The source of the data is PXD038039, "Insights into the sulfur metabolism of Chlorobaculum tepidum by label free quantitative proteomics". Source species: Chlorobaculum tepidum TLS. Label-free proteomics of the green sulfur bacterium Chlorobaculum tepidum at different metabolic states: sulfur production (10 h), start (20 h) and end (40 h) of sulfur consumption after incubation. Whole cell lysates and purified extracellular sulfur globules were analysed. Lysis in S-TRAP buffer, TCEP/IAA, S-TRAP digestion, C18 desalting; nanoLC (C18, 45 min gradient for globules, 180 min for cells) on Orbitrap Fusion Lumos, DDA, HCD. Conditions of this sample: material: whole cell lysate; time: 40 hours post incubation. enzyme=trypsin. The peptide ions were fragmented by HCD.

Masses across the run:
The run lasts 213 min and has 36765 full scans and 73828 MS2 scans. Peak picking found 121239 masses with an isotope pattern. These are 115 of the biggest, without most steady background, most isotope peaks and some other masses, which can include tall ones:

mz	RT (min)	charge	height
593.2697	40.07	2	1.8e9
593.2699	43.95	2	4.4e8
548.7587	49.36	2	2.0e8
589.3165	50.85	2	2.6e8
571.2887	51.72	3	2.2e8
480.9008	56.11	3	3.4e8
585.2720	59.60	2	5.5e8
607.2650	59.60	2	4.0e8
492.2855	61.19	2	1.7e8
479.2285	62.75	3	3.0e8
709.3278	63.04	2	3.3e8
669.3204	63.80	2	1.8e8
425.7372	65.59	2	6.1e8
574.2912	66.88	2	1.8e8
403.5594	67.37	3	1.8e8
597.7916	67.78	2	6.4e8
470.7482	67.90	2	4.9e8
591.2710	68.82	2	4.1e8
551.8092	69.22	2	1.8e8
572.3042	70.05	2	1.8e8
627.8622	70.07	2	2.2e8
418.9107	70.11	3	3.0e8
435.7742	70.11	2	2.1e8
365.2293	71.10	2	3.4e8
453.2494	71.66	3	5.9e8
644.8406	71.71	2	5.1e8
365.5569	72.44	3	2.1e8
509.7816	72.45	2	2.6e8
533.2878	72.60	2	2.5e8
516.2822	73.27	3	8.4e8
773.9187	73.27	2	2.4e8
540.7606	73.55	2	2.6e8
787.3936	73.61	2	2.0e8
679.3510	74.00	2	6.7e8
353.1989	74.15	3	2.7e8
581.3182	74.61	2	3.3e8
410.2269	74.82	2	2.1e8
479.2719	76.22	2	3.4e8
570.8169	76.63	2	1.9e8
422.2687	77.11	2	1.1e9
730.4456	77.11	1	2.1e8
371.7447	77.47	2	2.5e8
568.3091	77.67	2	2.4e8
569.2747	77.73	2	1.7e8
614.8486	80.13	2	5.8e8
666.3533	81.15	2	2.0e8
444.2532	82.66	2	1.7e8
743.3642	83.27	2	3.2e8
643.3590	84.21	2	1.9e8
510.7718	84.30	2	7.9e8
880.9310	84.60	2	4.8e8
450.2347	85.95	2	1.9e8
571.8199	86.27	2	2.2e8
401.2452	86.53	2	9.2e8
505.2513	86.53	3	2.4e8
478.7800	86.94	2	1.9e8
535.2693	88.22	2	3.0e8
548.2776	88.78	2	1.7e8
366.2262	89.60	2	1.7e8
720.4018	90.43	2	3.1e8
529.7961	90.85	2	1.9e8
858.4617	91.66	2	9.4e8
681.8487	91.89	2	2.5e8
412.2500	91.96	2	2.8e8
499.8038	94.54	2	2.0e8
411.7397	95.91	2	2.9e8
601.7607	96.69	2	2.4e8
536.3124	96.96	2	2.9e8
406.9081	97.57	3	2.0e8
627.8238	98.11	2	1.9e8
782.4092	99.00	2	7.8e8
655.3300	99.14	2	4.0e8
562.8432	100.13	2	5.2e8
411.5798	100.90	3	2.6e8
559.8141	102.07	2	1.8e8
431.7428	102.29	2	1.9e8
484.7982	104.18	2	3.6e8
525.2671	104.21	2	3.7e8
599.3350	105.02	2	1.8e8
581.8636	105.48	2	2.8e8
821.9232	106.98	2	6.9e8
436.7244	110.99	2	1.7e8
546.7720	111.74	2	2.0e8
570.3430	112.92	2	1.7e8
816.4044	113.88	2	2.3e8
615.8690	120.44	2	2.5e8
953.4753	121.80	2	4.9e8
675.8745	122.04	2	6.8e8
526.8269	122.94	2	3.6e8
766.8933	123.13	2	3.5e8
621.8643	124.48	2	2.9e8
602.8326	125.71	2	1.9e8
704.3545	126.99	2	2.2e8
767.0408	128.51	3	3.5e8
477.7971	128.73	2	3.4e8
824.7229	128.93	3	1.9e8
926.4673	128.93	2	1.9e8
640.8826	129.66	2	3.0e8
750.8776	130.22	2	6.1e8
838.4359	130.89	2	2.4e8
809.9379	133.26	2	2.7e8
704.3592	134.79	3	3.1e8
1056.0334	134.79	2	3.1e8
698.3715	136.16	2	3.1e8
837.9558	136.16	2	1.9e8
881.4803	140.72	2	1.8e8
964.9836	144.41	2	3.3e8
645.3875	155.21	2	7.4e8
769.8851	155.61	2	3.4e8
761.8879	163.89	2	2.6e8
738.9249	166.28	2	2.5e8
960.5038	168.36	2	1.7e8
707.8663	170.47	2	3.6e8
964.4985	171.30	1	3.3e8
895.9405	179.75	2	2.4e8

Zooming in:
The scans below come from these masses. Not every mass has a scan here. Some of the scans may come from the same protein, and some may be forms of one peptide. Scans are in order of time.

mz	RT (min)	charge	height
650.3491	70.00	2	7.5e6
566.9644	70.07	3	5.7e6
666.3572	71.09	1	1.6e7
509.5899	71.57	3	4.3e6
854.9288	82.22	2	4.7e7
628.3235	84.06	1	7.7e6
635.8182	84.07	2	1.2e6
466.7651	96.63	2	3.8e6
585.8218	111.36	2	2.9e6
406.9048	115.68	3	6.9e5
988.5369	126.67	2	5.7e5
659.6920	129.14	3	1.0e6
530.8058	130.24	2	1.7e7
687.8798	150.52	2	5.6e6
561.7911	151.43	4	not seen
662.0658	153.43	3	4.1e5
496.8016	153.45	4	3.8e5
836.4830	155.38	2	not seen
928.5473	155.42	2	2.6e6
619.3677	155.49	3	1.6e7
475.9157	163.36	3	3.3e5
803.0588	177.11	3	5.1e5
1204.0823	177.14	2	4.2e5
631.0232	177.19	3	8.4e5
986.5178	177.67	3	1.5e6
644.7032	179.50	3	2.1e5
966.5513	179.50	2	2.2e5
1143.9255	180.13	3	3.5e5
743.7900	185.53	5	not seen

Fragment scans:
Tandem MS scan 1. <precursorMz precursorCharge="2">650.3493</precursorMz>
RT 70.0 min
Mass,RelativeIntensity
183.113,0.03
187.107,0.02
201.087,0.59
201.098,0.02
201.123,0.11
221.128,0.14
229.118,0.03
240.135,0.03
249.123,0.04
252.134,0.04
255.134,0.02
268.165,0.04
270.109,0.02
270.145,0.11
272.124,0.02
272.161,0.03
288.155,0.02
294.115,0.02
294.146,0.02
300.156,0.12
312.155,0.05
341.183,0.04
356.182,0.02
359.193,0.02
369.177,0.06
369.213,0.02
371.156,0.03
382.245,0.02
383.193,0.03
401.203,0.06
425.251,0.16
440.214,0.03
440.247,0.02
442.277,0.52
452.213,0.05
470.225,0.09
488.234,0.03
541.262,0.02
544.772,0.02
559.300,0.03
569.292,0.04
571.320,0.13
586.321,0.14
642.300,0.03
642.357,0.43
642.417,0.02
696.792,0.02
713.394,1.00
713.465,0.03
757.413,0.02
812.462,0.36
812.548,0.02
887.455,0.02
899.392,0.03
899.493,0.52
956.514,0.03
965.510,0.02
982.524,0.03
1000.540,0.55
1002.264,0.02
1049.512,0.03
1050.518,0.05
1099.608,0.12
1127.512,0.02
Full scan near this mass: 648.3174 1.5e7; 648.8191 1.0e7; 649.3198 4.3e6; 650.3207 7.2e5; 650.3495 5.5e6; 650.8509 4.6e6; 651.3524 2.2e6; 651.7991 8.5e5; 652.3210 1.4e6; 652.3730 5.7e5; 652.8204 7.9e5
Potential peptides:
- AEVTSVAAEPAVR, probability 0.99
Protein: Ferrous iron transport protein A (feoA-2, Q8KGB1)
Ion assignments:
mz,ion
183.113,int. VT-H2O
187.107,int. SV
201.087,b2
201.123,int. VT
229.118,int. EV
268.165,int. PAV
270.145,int. VTS-H2O
272.124,int. AAE
272.161,a3
288.155,int. VTS
300.156,b3
359.193,int. TSVA
369.177,int. AAEP
383.193,b4-H2O
401.203,b4
425.251,y4-NH3
442.277,y4
470.225,b5-H2O
488.234,b5
569.292,b6-H2O
571.320,y5
642.357,y6
713.394,y7
812.462,y8
899.493,y9
982.524,y10-H2O
1000.540,y10
1099.608,y11

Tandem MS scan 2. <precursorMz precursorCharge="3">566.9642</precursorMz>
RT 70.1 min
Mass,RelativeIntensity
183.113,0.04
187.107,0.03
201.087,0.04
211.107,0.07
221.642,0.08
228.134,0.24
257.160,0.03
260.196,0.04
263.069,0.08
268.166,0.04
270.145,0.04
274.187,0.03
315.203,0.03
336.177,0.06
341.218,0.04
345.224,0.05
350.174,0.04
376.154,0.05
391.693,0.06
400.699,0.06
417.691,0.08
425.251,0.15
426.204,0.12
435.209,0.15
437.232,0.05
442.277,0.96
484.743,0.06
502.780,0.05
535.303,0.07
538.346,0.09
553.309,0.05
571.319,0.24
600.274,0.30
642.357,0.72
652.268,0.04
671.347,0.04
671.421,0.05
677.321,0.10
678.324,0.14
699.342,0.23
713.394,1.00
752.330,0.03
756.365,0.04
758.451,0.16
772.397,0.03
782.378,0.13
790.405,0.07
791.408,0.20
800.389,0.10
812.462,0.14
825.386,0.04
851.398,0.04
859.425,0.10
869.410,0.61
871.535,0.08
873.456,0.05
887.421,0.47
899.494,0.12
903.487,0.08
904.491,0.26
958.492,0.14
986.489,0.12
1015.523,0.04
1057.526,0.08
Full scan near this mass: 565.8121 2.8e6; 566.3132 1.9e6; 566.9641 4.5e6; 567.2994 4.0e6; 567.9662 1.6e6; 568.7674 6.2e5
Compared with scan 1, this peptide measures about 399.19 Da heavier. Shared peaks include that scan's y4, y5, y6, y7, y8 and y9. Moved by the same mass: that scan's b2 to 600.274 (b6 here), b3 to 699.342 (b7 here), b4 to 800.389 (b8 here), b5 to 887.421 (b9 here).
Potential peptides:
- AGDRAEVTSVAAEPAVR, probability 0.99
Protein: Ferrous iron transport protein A (feoA-2, Q8KGB1)
Ion assignments:
mz,ion
187.107,int. SV
201.087,int. AE
221.642,y4++
257.160,y2-NH3
268.166,int. PAV
274.187,y2
345.224,y3
350.174,b7++
391.693,b8-H2O++
400.699,b8++
425.251,y4-NH3
435.209,b9-H2O++
442.277,y4
484.743,b10-H2O++
553.309,y5-H2O
571.319,y5
600.274,b6
642.357,y6
671.347,a7
699.342,b7
713.394,y7
772.397,a8
782.378,b8-H2O
800.389,b8
812.462,y8
859.425,a9
869.410,b9-H2O
887.421,b9
899.494,y9
958.492,a10
986.489,b10
1057.526,b11
Another precursor seems to contribute: M(ox)DLSSLRPAK/2 at m/z 567.30, with b2 263.069, y3 315.203, b3 376.154, y6 671.421, y7 758.451, y8 871.535

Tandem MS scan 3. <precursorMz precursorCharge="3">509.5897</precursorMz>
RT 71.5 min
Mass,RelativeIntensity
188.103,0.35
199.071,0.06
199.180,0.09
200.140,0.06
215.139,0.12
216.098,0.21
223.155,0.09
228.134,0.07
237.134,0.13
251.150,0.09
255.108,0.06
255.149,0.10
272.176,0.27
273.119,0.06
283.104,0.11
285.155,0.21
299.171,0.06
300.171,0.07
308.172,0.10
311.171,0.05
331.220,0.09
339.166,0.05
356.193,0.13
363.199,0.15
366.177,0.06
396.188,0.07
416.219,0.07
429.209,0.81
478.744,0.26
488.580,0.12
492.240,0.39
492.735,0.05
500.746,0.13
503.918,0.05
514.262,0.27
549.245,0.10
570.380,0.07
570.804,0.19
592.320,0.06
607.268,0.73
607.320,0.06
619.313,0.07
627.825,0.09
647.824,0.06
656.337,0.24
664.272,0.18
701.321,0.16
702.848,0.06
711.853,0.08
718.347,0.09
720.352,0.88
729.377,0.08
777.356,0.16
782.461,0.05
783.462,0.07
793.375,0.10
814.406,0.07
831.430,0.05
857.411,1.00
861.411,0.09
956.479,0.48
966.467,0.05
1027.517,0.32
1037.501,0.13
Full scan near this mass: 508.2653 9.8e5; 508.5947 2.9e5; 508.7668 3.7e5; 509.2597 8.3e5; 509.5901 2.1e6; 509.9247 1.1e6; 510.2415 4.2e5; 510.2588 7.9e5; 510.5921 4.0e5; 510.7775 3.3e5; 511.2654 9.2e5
Potential peptides:
- NTGNLAVHIDETSR, probability 0.99
Protein: DUF2723 domain-containing protein (CT2009, Q8KAY9)
Ion assignments:
mz,ion
188.103,a2
199.071,b2-NH3
200.140,int. NL-CO
216.098,b2
223.155,int. HI-CO
228.134,int. NL
237.134,int. VH
251.150,int. HI
255.108,b3-H2O
273.119,b3
285.155,int. GNL
299.171,int. NLA
308.172,int. AVH
356.193,int. GNLA
363.199,y3
366.177,int. HID
429.209,y7++
478.744,y8++
492.240,y4
503.918,parent-NH3+++
514.262,y9++
570.804,y10++
607.268,y5
619.313,y11-NH3++
627.825,y11++
647.824,y12-NH3++
656.337,y12++
720.352,y6
857.411,y7
956.479,y8
1027.517,y9

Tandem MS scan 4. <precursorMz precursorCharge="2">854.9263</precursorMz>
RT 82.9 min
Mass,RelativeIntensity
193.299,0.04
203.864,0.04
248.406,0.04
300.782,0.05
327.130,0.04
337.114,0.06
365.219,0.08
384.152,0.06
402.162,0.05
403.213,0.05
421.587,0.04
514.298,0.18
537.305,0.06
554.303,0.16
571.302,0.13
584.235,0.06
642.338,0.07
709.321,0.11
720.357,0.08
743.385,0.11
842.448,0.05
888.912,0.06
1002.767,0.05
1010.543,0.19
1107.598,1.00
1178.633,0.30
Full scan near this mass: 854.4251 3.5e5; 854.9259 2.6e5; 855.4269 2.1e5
Potential peptides: no peptide assigned

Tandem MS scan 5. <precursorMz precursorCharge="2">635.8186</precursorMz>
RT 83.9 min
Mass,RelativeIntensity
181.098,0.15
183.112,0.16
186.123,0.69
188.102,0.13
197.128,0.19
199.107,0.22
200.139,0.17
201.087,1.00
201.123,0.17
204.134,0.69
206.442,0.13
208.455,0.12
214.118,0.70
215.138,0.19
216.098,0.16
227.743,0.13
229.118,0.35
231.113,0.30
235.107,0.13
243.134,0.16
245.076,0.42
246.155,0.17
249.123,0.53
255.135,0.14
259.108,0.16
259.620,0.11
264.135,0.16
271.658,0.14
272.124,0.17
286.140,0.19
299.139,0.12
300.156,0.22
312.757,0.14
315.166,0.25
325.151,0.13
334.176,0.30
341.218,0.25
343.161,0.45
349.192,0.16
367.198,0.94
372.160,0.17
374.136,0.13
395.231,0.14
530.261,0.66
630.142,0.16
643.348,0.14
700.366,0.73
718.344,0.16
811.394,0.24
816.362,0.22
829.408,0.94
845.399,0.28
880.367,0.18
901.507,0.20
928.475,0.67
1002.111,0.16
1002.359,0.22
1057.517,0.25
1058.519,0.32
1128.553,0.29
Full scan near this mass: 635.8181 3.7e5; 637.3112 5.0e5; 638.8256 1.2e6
Potential peptides:
- AAAEVEGLYYGK, probability 0.99
Protein: Metal-binding protein (CT1336, Q8KCS7)
Ion assignments:
mz,ion
186.123,a3
201.087,int. AE
201.123,int. EV-CO
204.134,y2
214.118,b3
229.118,int. EV
272.124,int. AAE
286.140,int. VEG
300.156,int. AEV
315.166,a4
325.151,b4-H2O
334.176,int. GLY
343.161,b4
367.198,y3
530.261,y4
643.348,y5
700.366,y6
811.394,y7-H2O
829.408,y7
928.475,y8
1057.517,y9
1058.519,y9 isotope
1128.553,y10

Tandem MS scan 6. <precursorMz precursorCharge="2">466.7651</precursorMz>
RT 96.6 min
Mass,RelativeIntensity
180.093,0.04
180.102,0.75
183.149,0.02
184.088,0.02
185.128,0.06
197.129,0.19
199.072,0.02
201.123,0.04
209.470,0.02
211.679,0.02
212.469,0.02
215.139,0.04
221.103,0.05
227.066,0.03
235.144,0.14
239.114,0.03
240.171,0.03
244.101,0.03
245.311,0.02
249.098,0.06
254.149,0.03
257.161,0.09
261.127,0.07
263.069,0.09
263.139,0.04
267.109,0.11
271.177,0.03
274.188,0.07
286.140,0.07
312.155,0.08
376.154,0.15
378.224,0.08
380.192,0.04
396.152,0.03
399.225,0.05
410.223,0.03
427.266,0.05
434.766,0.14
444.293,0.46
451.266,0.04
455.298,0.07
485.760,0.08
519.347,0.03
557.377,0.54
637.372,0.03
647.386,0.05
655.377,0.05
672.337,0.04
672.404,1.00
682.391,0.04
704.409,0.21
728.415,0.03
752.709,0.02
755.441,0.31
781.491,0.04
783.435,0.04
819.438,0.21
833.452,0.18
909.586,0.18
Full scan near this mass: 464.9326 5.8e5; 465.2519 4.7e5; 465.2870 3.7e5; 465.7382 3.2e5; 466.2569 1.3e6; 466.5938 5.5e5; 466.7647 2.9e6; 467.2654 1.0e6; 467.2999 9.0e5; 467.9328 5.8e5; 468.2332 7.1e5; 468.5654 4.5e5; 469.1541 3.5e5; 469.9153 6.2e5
Potential peptides:
- LM(ox)DLGLVR, probability 0.99
Protein: Ferrous iron transport protein A (feoA-2, Q8KGB1)
Ion assignments:
mz,ion
197.129,b2-CH4SO
257.161,y2-NH3
261.127,b2
263.069,int. M(ox)D
274.188,y2
286.140,int. DLG
312.155,b3-CH4SO
376.154,b3
378.224,y7-CH4SO++
399.225,int. DLGL
410.223,y7++
427.266,y4-NH3
434.766,parent-CH4SO++
444.293,y4
557.377,y5
655.377,y6-NH3
672.404,y6
755.441,y7-CH4SO
819.438,y7
Another precursor seems to contribute: AIIEHEGPVYLR/3 at m/z 466.26, with b2 185.128, y3 451.266, y5 647.386, y6 704.409, y7 833.452

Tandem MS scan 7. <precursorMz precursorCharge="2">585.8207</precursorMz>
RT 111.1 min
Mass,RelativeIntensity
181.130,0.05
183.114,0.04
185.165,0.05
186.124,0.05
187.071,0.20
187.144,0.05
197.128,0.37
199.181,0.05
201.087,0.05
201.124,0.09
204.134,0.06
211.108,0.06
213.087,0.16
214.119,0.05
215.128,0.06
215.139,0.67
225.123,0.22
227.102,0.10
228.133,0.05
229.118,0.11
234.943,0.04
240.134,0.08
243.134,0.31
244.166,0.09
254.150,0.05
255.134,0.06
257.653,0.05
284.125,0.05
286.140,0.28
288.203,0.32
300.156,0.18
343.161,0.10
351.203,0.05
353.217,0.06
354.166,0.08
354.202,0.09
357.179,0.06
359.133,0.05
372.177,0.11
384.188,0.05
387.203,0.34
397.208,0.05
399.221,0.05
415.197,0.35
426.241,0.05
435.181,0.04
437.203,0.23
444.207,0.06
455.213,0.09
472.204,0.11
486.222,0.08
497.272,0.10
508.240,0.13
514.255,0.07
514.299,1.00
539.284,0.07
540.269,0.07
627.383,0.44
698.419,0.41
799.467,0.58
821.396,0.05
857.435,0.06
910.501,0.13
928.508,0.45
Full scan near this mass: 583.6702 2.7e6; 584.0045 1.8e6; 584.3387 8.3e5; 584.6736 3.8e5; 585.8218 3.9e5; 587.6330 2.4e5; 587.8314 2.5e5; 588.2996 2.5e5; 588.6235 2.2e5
Potential peptides:
- ELETALPELR, probability 0.99
Protein: DUF2723 domain-containing protein (CT2009, Q8KAY9)
Ion assignments:
mz,ion
215.139,a2
225.123,b2-H2O
227.102,int. PE
243.134,b2
288.203,y2
354.166,b3-H2O
372.177,b3
455.213,b4-H2O
497.272,y4-NH3
514.299,y4
627.383,y5
698.419,y6
799.467,y7
910.501,y8-H2O
928.508,y8

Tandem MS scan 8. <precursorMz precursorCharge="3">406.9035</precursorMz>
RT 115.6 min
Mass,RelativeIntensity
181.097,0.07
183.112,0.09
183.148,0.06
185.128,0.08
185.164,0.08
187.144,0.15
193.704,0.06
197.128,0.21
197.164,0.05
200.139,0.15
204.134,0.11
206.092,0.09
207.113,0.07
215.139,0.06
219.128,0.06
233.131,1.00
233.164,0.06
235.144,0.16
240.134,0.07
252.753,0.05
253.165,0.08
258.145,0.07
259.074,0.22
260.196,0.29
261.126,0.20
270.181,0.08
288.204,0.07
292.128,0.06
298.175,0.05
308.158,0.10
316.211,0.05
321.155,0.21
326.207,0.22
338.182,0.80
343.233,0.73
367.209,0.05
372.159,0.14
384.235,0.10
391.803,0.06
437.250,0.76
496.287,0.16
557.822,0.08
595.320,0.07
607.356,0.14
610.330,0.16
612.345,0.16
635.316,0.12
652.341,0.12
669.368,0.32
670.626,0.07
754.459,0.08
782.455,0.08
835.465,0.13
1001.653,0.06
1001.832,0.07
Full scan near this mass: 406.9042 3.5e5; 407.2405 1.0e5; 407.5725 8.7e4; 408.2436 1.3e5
Potential peptides:
- NLRLDGLVYR, probability 0.99
Protein: DUF2723 domain-containing protein (CT2009, Q8KAY9)
Ion assignments:
mz,ion
200.139,a2
219.128,y3++
270.181,int. GLV
321.155,y2-NH3
338.182,y2
367.209,b3-NH3
384.235,b3
437.250,y3
496.287,y8++
595.320,b5-NH3
607.356,y5
612.345,b5
652.341,b6-NH3
669.368,b6
754.459,a7
782.455,b7
835.465,y7

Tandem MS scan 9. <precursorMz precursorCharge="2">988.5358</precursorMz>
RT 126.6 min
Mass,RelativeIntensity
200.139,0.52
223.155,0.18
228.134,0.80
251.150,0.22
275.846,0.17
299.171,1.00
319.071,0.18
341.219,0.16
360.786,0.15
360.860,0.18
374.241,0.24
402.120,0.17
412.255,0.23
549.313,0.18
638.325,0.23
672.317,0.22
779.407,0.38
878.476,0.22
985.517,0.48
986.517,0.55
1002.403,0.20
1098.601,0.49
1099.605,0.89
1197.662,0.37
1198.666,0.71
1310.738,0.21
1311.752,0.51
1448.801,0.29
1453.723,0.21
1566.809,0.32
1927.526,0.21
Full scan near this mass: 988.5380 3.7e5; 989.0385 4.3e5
Potential peptides:
- VGVDASHLVLGQNGILNNR, probability 0.60
- something unlisted, probability 0.40
Protein: Bifunctional enzyme LpxC/FabZ (lpxC/fabZ, Q8KBX0), if the peptide is right
Ion assignments:
mz,ion
779.407,b8
878.476,b9
985.517,y9
986.517,y9 isotope
1098.601,y10
1197.662,y11
1310.738,y12

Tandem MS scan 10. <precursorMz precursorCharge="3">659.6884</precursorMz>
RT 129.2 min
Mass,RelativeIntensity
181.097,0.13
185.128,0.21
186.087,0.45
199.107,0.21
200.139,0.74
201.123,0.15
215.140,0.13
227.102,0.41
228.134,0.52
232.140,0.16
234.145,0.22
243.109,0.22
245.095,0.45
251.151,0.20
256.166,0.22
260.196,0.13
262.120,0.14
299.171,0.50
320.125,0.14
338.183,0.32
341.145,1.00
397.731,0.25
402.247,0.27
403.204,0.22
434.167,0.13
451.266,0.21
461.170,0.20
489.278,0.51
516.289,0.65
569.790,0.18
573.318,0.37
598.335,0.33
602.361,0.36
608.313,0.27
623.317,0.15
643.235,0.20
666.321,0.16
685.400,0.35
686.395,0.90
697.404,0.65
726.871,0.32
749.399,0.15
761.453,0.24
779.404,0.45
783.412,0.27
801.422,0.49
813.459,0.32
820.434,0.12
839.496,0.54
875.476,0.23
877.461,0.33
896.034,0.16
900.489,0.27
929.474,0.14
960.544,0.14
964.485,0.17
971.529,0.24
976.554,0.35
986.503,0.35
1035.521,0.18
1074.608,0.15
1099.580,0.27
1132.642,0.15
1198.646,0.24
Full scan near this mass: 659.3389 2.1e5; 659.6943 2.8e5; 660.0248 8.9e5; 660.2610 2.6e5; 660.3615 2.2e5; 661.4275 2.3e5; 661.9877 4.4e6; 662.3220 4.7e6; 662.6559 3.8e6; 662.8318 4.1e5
Potential peptides:
- VGVDASHLVLGQN(deam)GILNNR, probability 0.99
Protein: Bifunctional enzyme LpxC/FabZ (lpxC/fabZ, Q8KBX0)
Ion assignments:
mz,ion
256.166,b3
299.171,int. LGQ
338.183,int. SHL
403.204,y3
516.289,y4
666.321,b7
686.395,y6
779.404,b8
801.422,y7
929.474,y8
986.503,y9
1099.580,y10
1198.646,y11

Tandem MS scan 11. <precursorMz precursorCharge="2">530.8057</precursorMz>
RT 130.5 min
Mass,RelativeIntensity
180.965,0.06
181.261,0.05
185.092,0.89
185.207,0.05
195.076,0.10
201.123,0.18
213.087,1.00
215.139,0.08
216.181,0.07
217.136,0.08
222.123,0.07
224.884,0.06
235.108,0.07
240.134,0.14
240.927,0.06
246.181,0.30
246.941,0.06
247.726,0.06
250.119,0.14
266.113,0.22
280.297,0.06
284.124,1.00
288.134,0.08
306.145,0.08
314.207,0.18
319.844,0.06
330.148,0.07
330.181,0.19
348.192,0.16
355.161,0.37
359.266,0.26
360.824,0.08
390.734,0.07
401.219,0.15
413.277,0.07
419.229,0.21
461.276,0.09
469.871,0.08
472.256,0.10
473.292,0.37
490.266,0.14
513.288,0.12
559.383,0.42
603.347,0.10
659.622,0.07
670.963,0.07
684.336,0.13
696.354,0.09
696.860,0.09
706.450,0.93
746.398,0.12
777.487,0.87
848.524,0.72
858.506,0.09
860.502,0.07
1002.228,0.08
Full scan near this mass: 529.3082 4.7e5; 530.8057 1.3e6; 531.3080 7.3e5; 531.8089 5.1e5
Potential peptides:
- DPAAFSLIVK, probability 0.99
Protein: Large ribosomal subunit protein bL20 (rplT, Q8KAM7)
Ion assignments:
mz,ion
185.092,a2
195.076,b2-H2O
201.123,int. SL
213.087,b2
235.108,int. FS
240.134,int. PAA
246.181,y2
266.113,b3-H2O
284.124,b3
288.134,int. AFS-H2O
306.145,int. AFS
314.207,int. SLI
330.181,int. FSL-H2O
348.192,int. FSL
355.161,b4
359.266,y3
413.277,int. SLIV
419.229,int. AFSL
461.276,int. FSLI
473.292,y9++
559.383,y5
684.336,b7-H2O
706.450,y6
777.487,y7
848.524,y8

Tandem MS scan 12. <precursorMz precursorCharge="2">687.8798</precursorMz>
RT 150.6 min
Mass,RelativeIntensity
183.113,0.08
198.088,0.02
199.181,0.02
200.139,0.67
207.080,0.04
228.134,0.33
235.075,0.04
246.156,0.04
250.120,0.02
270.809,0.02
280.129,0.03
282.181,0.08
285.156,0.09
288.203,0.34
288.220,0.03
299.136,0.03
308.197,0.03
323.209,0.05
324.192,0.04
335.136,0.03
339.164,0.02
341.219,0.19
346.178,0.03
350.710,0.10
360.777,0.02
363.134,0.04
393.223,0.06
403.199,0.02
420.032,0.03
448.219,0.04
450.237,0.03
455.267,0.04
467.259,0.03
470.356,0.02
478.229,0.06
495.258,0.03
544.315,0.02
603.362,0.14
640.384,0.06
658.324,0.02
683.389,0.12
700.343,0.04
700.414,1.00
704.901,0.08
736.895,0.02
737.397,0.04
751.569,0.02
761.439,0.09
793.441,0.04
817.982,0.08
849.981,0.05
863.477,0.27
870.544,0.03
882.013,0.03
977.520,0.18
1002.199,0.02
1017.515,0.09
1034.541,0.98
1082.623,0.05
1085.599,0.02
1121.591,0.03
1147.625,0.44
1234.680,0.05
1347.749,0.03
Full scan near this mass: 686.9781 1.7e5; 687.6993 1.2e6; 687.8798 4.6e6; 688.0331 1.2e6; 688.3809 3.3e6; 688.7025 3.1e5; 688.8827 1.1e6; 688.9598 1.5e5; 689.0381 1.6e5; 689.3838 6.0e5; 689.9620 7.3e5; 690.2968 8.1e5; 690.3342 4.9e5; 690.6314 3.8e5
Potential peptides:
- NLLGNYPPLFAR, probability 0.99
Protein: DUF2723 domain-containing protein (CT2009, Q8KAY9)
Ion assignments:
mz,ion
200.139,a2
228.134,b2
246.156,y2
285.156,int. LGN
308.197,int. PPL
323.209,b3-H2O
324.192,b3-NH3
335.136,int. GNY
341.219,b3
350.710,y6++
393.223,y3
448.219,int. LGNY
455.267,int. PPLF
495.258,b5-NH3
603.362,y5
658.324,b6-NH3
683.389,y6-NH3
700.414,y6
863.477,y7
977.520,y8
1017.515,y9-NH3
1034.541,y9
1147.625,y10

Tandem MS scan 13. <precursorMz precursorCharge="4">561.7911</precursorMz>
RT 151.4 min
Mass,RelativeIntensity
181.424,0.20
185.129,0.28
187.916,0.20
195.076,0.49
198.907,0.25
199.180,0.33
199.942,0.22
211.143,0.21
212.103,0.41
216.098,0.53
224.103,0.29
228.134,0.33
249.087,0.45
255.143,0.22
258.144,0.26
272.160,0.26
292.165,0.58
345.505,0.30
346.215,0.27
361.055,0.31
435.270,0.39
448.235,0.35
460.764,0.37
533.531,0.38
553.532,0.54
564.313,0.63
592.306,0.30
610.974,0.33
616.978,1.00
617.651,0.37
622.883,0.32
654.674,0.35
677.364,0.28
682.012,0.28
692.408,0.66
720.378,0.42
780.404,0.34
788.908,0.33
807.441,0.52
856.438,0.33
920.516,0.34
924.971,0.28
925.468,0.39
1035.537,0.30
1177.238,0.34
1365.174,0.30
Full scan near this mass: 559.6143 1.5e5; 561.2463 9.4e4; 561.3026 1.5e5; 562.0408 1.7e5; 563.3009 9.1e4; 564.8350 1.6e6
Potential peptides:
- NPALGSQHSGLFDLDKEFLR, probability 0.99
Protein: Bifunctional enzyme LpxC/FabZ (lpxC/fabZ, Q8KBX0)
Ion assignments:
mz,ion
185.129,int. AL
195.076,b2-NH3
212.103,b2
216.098,int. SQ
255.143,a3
258.144,int. KE
435.270,y3
460.764,y7++
564.313,y4
616.978,y16+++
654.674,y17+++
692.408,y5
720.378,y12++
788.908,y13++
807.441,y6
920.516,y7
924.971,y16++
925.468,y16++ isotope
1035.537,y8

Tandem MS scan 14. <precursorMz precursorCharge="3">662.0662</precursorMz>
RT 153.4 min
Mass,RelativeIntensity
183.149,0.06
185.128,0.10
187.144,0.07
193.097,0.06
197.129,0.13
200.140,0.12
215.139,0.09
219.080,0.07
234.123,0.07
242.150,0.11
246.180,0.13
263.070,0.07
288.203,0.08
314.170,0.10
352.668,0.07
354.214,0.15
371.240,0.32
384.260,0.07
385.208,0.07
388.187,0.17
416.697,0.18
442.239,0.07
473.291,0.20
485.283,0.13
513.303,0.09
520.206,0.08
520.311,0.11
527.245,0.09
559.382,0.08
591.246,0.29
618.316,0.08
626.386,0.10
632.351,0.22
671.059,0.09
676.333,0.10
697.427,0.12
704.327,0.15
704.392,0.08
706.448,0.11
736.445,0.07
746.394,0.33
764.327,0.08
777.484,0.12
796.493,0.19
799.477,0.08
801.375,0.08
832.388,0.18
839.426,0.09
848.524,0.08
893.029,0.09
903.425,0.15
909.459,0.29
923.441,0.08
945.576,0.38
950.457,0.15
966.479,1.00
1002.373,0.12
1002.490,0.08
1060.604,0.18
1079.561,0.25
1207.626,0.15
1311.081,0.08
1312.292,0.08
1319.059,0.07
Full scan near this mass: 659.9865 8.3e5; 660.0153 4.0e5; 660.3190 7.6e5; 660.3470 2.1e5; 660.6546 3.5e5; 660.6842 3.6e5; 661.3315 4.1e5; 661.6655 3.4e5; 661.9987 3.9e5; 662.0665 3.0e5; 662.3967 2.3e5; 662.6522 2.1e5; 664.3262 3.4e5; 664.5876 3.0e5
Compared with scan 11, this peptide measures about 923.58 Da heavier. Shared peaks include scan 11's y2, y5, y6, y7, y8 and y9++.
Potential peptides:
- KALAEIAVKDPAAFSLIVK, probability 0.99
Protein: Large ribosomal subunit protein bL20 (rplT, Q8KAM7)
Ion assignments:
mz,ion
200.140,b2
246.180,y2
314.170,int. LAE
384.260,b4
385.208,int. ALAE
473.291,y9++
513.303,b5
520.311,b10++
559.382,y5
626.386,b6
697.427,b7
706.448,y6
736.445,y14++
777.484,y7
796.493,b8
848.524,y8
893.029,y17++
945.576,y9
1060.604,y10

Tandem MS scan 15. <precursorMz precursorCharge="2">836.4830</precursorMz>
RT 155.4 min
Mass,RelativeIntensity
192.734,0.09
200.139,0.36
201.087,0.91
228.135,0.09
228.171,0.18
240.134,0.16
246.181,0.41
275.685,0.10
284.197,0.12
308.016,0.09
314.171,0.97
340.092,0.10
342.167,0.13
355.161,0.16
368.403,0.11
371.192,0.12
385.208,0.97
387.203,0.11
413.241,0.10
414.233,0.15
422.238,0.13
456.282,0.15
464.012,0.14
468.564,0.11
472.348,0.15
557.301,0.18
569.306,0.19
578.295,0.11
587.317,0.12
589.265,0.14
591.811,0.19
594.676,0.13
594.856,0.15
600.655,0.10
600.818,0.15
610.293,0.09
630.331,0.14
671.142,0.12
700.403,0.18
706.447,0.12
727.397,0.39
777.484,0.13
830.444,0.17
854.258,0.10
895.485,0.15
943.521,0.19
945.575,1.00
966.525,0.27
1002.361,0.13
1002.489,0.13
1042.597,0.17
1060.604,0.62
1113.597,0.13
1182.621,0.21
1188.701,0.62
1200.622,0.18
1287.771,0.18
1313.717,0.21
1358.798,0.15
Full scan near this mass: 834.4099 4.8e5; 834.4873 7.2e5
Against scan 14, this peptide measures about 312.23 Da lighter. Recurring here: scan 14's y2, y6, y7, y9 and y10. Shifted by that mass: scan 14's b7 to 385.208 (b4 here).
Potential peptides:
- AEIAVKDPAAFSLIVK, probability 0.90
Protein: Large ribosomal subunit protein bL20 (rplT, Q8KAM7)
Ion assignments:
mz,ion
201.087,b2
228.171,y2-H2O
240.134,int. PAA
246.181,y2
284.197,int. IAV
314.171,b3
355.161,int. DPAA
385.208,b4
387.203,int. PAAF
413.241,int. EIAV
414.233,int. AVKD
472.348,y4
557.301,b11++
587.317,int. PAAFSL
591.811,b12-H2O++
594.856,y11++
600.818,b12++
706.447,y6
727.397,b7
777.484,y7
895.485,b9
945.575,y9
966.525,b10
1042.597,y10-H2O
1060.604,y10
1113.597,b11
1182.621,b12-H2O
1188.701,y11
1200.622,b12
1287.771,y12
1313.717,b13
1358.798,y13

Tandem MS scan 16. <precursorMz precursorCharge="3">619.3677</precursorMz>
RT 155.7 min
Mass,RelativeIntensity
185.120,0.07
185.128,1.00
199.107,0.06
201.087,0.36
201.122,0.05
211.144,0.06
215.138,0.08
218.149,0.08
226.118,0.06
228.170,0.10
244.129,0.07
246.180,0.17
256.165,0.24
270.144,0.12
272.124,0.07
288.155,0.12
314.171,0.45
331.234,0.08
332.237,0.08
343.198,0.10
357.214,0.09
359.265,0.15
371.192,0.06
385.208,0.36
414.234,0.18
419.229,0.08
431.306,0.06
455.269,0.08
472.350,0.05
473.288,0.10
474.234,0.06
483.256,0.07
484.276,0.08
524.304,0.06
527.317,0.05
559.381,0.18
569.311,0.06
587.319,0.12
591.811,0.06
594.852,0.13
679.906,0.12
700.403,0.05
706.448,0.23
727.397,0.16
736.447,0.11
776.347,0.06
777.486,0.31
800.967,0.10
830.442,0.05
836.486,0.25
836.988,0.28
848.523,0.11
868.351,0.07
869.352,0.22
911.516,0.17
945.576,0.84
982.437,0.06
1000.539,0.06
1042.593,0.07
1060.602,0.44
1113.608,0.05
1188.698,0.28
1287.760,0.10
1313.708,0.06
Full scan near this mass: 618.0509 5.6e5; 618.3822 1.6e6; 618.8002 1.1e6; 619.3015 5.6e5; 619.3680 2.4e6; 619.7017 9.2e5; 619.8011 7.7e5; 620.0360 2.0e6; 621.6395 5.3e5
Against scan 14, the neutral mass is about 128.10 Da lighter. Shared peaks include that scan's y5, y6, y7, y8, y9, y9++, y10 and y14++. Shifted by that mass: scan 14's b4 to 256.165 (b3 here), b5 to 385.208 (b4 here).
Potential peptides:
- ALAEIAVKDPAAFSLIVK, probability 0.99
Protein: Large ribosomal subunit protein bL20 (rplT, Q8KAM7)
Ion assignments:
mz,ion
185.128,b2
201.087,int. AE
201.122,int. SL
228.170,a3
244.129,int. KD
246.180,y2
256.165,b3
314.171,int. LAE
343.198,int. VKD
357.214,a4
359.265,y3
385.208,b4
414.234,int. AVKD
419.229,int. AFSL
472.350,y4
473.288,y9++
474.234,int. PAAFS
559.381,y5
587.319,int. PAAFSL
594.852,y11++
679.906,y13++
706.448,y6
736.447,y14++
777.486,y7
800.967,y15++
836.486,y16++
836.988,y16++ isotope
848.523,y8
911.516,b9
945.576,y9
1042.593,y10-H2O
1060.602,y10
1188.698,y11
1287.760,y12

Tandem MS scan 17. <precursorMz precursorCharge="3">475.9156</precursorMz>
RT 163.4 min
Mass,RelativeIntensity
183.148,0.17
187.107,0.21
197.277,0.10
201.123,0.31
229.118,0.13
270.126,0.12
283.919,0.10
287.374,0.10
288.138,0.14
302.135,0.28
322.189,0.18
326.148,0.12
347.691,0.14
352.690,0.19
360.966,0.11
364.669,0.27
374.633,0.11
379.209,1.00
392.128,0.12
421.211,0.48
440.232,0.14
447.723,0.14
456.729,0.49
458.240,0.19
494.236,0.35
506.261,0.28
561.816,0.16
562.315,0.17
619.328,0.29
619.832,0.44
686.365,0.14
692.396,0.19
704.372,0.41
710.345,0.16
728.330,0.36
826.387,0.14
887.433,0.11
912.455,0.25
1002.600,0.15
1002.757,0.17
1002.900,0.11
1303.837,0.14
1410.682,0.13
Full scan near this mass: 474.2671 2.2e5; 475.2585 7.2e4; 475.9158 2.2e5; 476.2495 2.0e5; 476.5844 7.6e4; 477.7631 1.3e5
Potential peptides:
- SVDIVALPLDGFR + an aluminium ion in place of three protons (+23.958 Da) (site open), probability 0.90
Protein: Bifunctional enzyme LpxC/FabZ (lpxC/fabZ, Q8KBX0)
Ion assignments:
mz,ion
187.107,b2
201.123,int. DI-CO
229.118,int. DI
302.135,b3
322.189,y2
364.669,y6++
379.209,y3
421.211,y7++
447.723,y8-H2O++
456.729,y8++
506.261,y9++
728.330,y6
912.455,y8

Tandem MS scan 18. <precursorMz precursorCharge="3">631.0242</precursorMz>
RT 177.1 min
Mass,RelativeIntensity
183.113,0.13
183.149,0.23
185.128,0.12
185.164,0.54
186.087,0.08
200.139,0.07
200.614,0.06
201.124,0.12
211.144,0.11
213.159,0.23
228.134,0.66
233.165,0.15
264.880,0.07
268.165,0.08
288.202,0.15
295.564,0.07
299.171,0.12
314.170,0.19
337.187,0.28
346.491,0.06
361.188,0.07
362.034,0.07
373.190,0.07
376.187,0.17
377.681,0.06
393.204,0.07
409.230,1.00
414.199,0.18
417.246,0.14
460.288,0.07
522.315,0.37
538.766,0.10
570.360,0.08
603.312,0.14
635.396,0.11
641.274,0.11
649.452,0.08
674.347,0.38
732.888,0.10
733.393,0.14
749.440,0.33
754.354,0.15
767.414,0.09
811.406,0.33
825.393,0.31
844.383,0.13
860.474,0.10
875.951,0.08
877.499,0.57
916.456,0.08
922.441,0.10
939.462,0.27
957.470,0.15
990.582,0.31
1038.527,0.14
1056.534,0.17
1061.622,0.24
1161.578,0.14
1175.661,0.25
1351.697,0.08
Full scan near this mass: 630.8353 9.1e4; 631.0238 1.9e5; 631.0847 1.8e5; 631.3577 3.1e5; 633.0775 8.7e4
Potential peptides:
- AGVIFDINAIQNILPHR, probability 0.99
Protein: Bifunctional enzyme LpxC/FabZ (lpxC/fabZ, Q8KBX0)
Ion assignments:
mz,ion
200.139,a3
228.134,b3
299.171,int. INA
376.187,int. IFD
409.230,y3
414.199,int. DINA
522.315,y4
603.312,b6
635.396,y5
749.440,y6
767.414,y13-NH3++
860.474,y7-NH3
877.499,y7
990.582,y8
1061.622,y9
1175.661,y10
Another precursor seems to contribute: IVEGPM(ox)KDAVIAELVQHAADELR/4 at m/z 630.83, with b2 213.159, y2 288.202, y3 417.246, y6 674.347, y7 811.406, y8 939.462, b9 957.470, y9 1038.527, b10 1056.534, y12 1351.697

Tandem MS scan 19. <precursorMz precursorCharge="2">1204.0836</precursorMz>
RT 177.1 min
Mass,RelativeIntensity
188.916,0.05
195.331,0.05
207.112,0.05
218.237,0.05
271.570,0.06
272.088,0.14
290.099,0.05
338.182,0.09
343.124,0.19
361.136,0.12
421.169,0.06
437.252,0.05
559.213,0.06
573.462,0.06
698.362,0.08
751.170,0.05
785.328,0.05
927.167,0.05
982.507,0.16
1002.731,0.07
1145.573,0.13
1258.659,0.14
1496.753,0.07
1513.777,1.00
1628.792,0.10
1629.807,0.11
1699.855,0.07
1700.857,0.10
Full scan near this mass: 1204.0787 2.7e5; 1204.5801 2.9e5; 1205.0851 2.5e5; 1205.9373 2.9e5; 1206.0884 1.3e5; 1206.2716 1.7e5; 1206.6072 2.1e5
Potential peptides:
- SDSALSFADPGTLYGNLFNVYR, probability 0.99
Protein: DUF2723 domain-containing protein (CT2009, Q8KAY9)
Ion assignments:
mz,ion
272.088,b3-H2O
290.099,b3
338.182,y2
343.124,b4-H2O
361.136,b4
421.169,int. SFAD
437.252,y3
698.362,y5
982.507,y8
1145.573,y9
1258.659,y10
1496.753,y13-NH3
1513.777,y13
1628.792,y14
1629.807,y14 isotope
1699.855,y15
1700.857,y15 isotope

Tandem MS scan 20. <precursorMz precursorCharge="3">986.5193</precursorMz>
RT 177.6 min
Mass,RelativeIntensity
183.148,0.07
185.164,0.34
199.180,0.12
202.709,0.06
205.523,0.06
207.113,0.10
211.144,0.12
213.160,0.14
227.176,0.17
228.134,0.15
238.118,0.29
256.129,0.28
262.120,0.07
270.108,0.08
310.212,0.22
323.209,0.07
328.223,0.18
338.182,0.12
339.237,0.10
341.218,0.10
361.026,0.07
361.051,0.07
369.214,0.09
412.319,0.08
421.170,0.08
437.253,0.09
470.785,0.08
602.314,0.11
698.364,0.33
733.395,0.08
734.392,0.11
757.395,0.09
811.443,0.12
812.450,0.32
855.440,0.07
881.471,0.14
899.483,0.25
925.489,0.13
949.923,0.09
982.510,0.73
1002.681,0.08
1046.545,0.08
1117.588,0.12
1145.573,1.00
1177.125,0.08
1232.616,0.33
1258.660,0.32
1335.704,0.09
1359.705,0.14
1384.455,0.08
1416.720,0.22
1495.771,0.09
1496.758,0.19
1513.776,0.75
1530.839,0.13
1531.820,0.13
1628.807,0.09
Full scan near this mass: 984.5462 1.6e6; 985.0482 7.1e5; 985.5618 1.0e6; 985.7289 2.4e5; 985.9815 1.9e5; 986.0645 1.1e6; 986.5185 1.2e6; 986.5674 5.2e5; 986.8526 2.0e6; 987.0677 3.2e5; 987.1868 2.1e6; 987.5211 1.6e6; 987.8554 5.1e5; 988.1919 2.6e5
Relative to scan 19, the neutral mass is about 550.38 Da heavier. The peaks in common include scan 19's y2, y3, y5, y8, y9, y10, y13 and y14.
Potential peptides:
- LVPLKSDSALSFADPGTLYGNLFNVYR, probability 0.99
Protein: DUF2723 domain-containing protein (CT2009, Q8KAY9)
Ion assignments:
mz,ion
183.148,int. PL-CO
185.164,a2
211.144,int. PL
213.160,b2
228.134,int. NL
238.118,int. PGT-H2O
256.129,int. PGT
262.120,int. FN
270.108,int. DPG
310.212,b3
338.182,y2
339.237,int. PLK
369.214,int. PGTL
421.170,int. SFAD
437.253,y3
698.364,y5
757.395,y13++
811.443,y6
925.489,y7
982.510,y8
1145.573,y9
1258.660,y10
1359.705,y11
1416.720,y12
1495.771,y13-H2O
1496.758,y13-NH3
1513.776,y13
1628.807,y14

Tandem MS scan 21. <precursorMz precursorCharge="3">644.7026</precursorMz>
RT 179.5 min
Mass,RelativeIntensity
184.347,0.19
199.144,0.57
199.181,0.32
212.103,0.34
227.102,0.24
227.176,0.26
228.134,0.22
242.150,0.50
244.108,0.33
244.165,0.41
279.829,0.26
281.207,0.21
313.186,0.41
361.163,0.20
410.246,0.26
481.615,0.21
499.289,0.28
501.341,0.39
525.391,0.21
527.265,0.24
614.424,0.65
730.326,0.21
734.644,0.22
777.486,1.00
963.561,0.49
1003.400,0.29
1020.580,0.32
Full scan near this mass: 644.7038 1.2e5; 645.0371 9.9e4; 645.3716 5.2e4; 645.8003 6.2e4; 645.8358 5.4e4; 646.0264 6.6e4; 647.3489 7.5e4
Potential peptides:
- VVNLSLANTGWYLLQLK, probability 0.90
Protein: DUF2723 domain-containing protein (CT2009, Q8KAY9)
Ion assignments:
mz,ion
199.144,b2
199.181,int. LL-CO
227.176,int. LL
228.134,int. NL
242.150,int. LQ
244.108,int. GW
313.186,b3
501.341,y4
614.424,y5
777.486,y6
963.561,y7
1020.580,y8

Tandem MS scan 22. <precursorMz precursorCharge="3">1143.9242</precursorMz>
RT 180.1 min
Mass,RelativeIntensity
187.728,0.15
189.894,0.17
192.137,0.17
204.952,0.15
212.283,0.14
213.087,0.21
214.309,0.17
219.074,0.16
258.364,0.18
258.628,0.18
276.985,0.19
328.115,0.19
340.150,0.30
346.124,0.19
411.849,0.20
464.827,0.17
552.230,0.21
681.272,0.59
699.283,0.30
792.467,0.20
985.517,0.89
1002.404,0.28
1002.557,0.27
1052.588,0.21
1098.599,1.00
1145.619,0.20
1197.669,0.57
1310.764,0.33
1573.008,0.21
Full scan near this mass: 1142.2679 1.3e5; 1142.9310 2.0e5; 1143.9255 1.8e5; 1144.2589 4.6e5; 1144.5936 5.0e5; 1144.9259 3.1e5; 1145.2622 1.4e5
Potential peptides:
- (pyro)-QLDETEVQTLADKVGVDASHLVLGQNGILNNR, probability 0.90
Protein: Bifunctional enzyme LpxC/FabZ (lpxC/fabZ, Q8KBX0)
Ion assignments:
mz,ion
328.115,int. DET-H2O
340.150,b3
346.124,int. DET
552.230,b5-H2O
681.272,b6-H2O
699.283,b6
985.517,y9
1052.588,y20++
1098.599,y10
1145.619,y22++
1197.669,y11
1310.764,y12

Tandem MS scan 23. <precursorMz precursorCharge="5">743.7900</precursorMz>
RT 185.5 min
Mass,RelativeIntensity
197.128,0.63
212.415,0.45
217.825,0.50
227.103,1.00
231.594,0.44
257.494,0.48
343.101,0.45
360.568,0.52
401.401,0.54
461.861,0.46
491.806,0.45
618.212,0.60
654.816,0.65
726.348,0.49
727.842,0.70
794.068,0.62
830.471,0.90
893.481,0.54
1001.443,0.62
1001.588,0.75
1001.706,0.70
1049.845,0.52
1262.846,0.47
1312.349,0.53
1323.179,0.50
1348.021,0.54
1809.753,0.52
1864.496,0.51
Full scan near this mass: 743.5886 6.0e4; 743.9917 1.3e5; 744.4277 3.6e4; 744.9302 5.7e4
Potential peptides: no peptide assigned

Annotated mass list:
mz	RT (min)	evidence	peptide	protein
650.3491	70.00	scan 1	AEVTSVAAEPAVR	feoA-2
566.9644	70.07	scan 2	AGDRAEVTSVAAEPAVR	feoA-2
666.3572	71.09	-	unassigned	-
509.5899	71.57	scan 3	NTGNLAVHIDETSR	DUF2723 domain-containing protein (Q8KAY9)
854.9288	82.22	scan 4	unassigned	-
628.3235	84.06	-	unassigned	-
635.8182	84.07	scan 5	AAAEVEGLYYGK	Metal-binding protein (Q8KCS7)
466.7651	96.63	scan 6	LM(ox)DLGLVR	feoA-2
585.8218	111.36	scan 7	ELETALPELR	DUF2723 domain-containing protein (Q8KAY9)
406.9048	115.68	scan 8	NLRLDGLVYR	DUF2723 domain-containing protein (Q8KAY9)
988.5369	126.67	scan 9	VGVDASHLVLGQNGILNNR (uncertain)	lpxC/fabZ, if the peptide is right
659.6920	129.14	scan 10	VGVDASHLVLGQN(deam)GILNNR	lpxC/fabZ
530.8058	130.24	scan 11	DPAAFSLIVK	rplT
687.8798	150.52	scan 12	NLLGNYPPLFAR	DUF2723 domain-containing protein (Q8KAY9)
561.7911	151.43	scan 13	NPALGSQHSGLFDLDKEFLR	lpxC/fabZ
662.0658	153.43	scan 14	KALAEIAVKDPAAFSLIVK	rplT
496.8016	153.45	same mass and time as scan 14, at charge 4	KALAEIAVKDPAAFSLIVK	rplT
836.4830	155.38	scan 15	AEIAVKDPAAFSLIVK	rplT
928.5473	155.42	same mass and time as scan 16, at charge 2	ALAEIAVKDPAAFSLIVK	rplT
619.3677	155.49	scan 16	ALAEIAVKDPAAFSLIVK	rplT
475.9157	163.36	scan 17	SVDIVALPLDGFR, carrying an aluminium ion in place of three protons (+23.958 Da) at an undetermined site	lpxC/fabZ
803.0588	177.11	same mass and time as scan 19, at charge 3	SDSALSFADPGTLYGNLFNVYR	DUF2723 domain-containing protein (Q8KAY9)
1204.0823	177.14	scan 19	SDSALSFADPGTLYGNLFNVYR	DUF2723 domain-containing protein (Q8KAY9)
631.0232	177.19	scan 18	AGVIFDINAIQNILPHR	lpxC/fabZ
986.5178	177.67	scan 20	LVPLKSDSALSFADPGTLYGNLFNVYR	DUF2723 domain-containing protein (Q8KAY9)
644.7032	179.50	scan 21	VVNLSLANTGWYLLQLK	DUF2723 domain-containing protein (Q8KAY9)
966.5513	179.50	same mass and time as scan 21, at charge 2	VVNLSLANTGWYLLQLK	DUF2723 domain-containing protein (Q8KAY9)
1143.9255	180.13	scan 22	(pyro)-QLDETEVQTLADKVGVDASHLVLGQNGILNNR	lpxC/fabZ
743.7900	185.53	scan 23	unassigned	-

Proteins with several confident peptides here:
- Scans 1, 2 and 6: 3 peptides of Ferrous iron transport protein A (feoA-2, Q8KGB1). These scans cover residues 8-24 and 27-34 of its 97 residues.
- Scans 3, 7, 8, 12, 19, 20 and 21: 7 peptides of DUF2723 domain-containing protein (CT2009, Q8KAY9). These scans cover residues 559-575, 690-726, 729-754 and 869-878 of its 886 residues.
- Scans 10, 13, 17, 18 and 22: 5 peptides of Bifunctional enzyme LpxC/FabZ (lpxC/fabZ, Q8KBX0). These scans cover residues 144-156, 165-184, 222-253 and 320-336 of its 467 residues. Scan 9 may belong here too.
- Scans 11, 14, 15 and 16: 4 peptides of Large ribosomal subunit protein bL20 (rplT, Q8KAM7). These scans cover residues 93-111 of its 115 residues.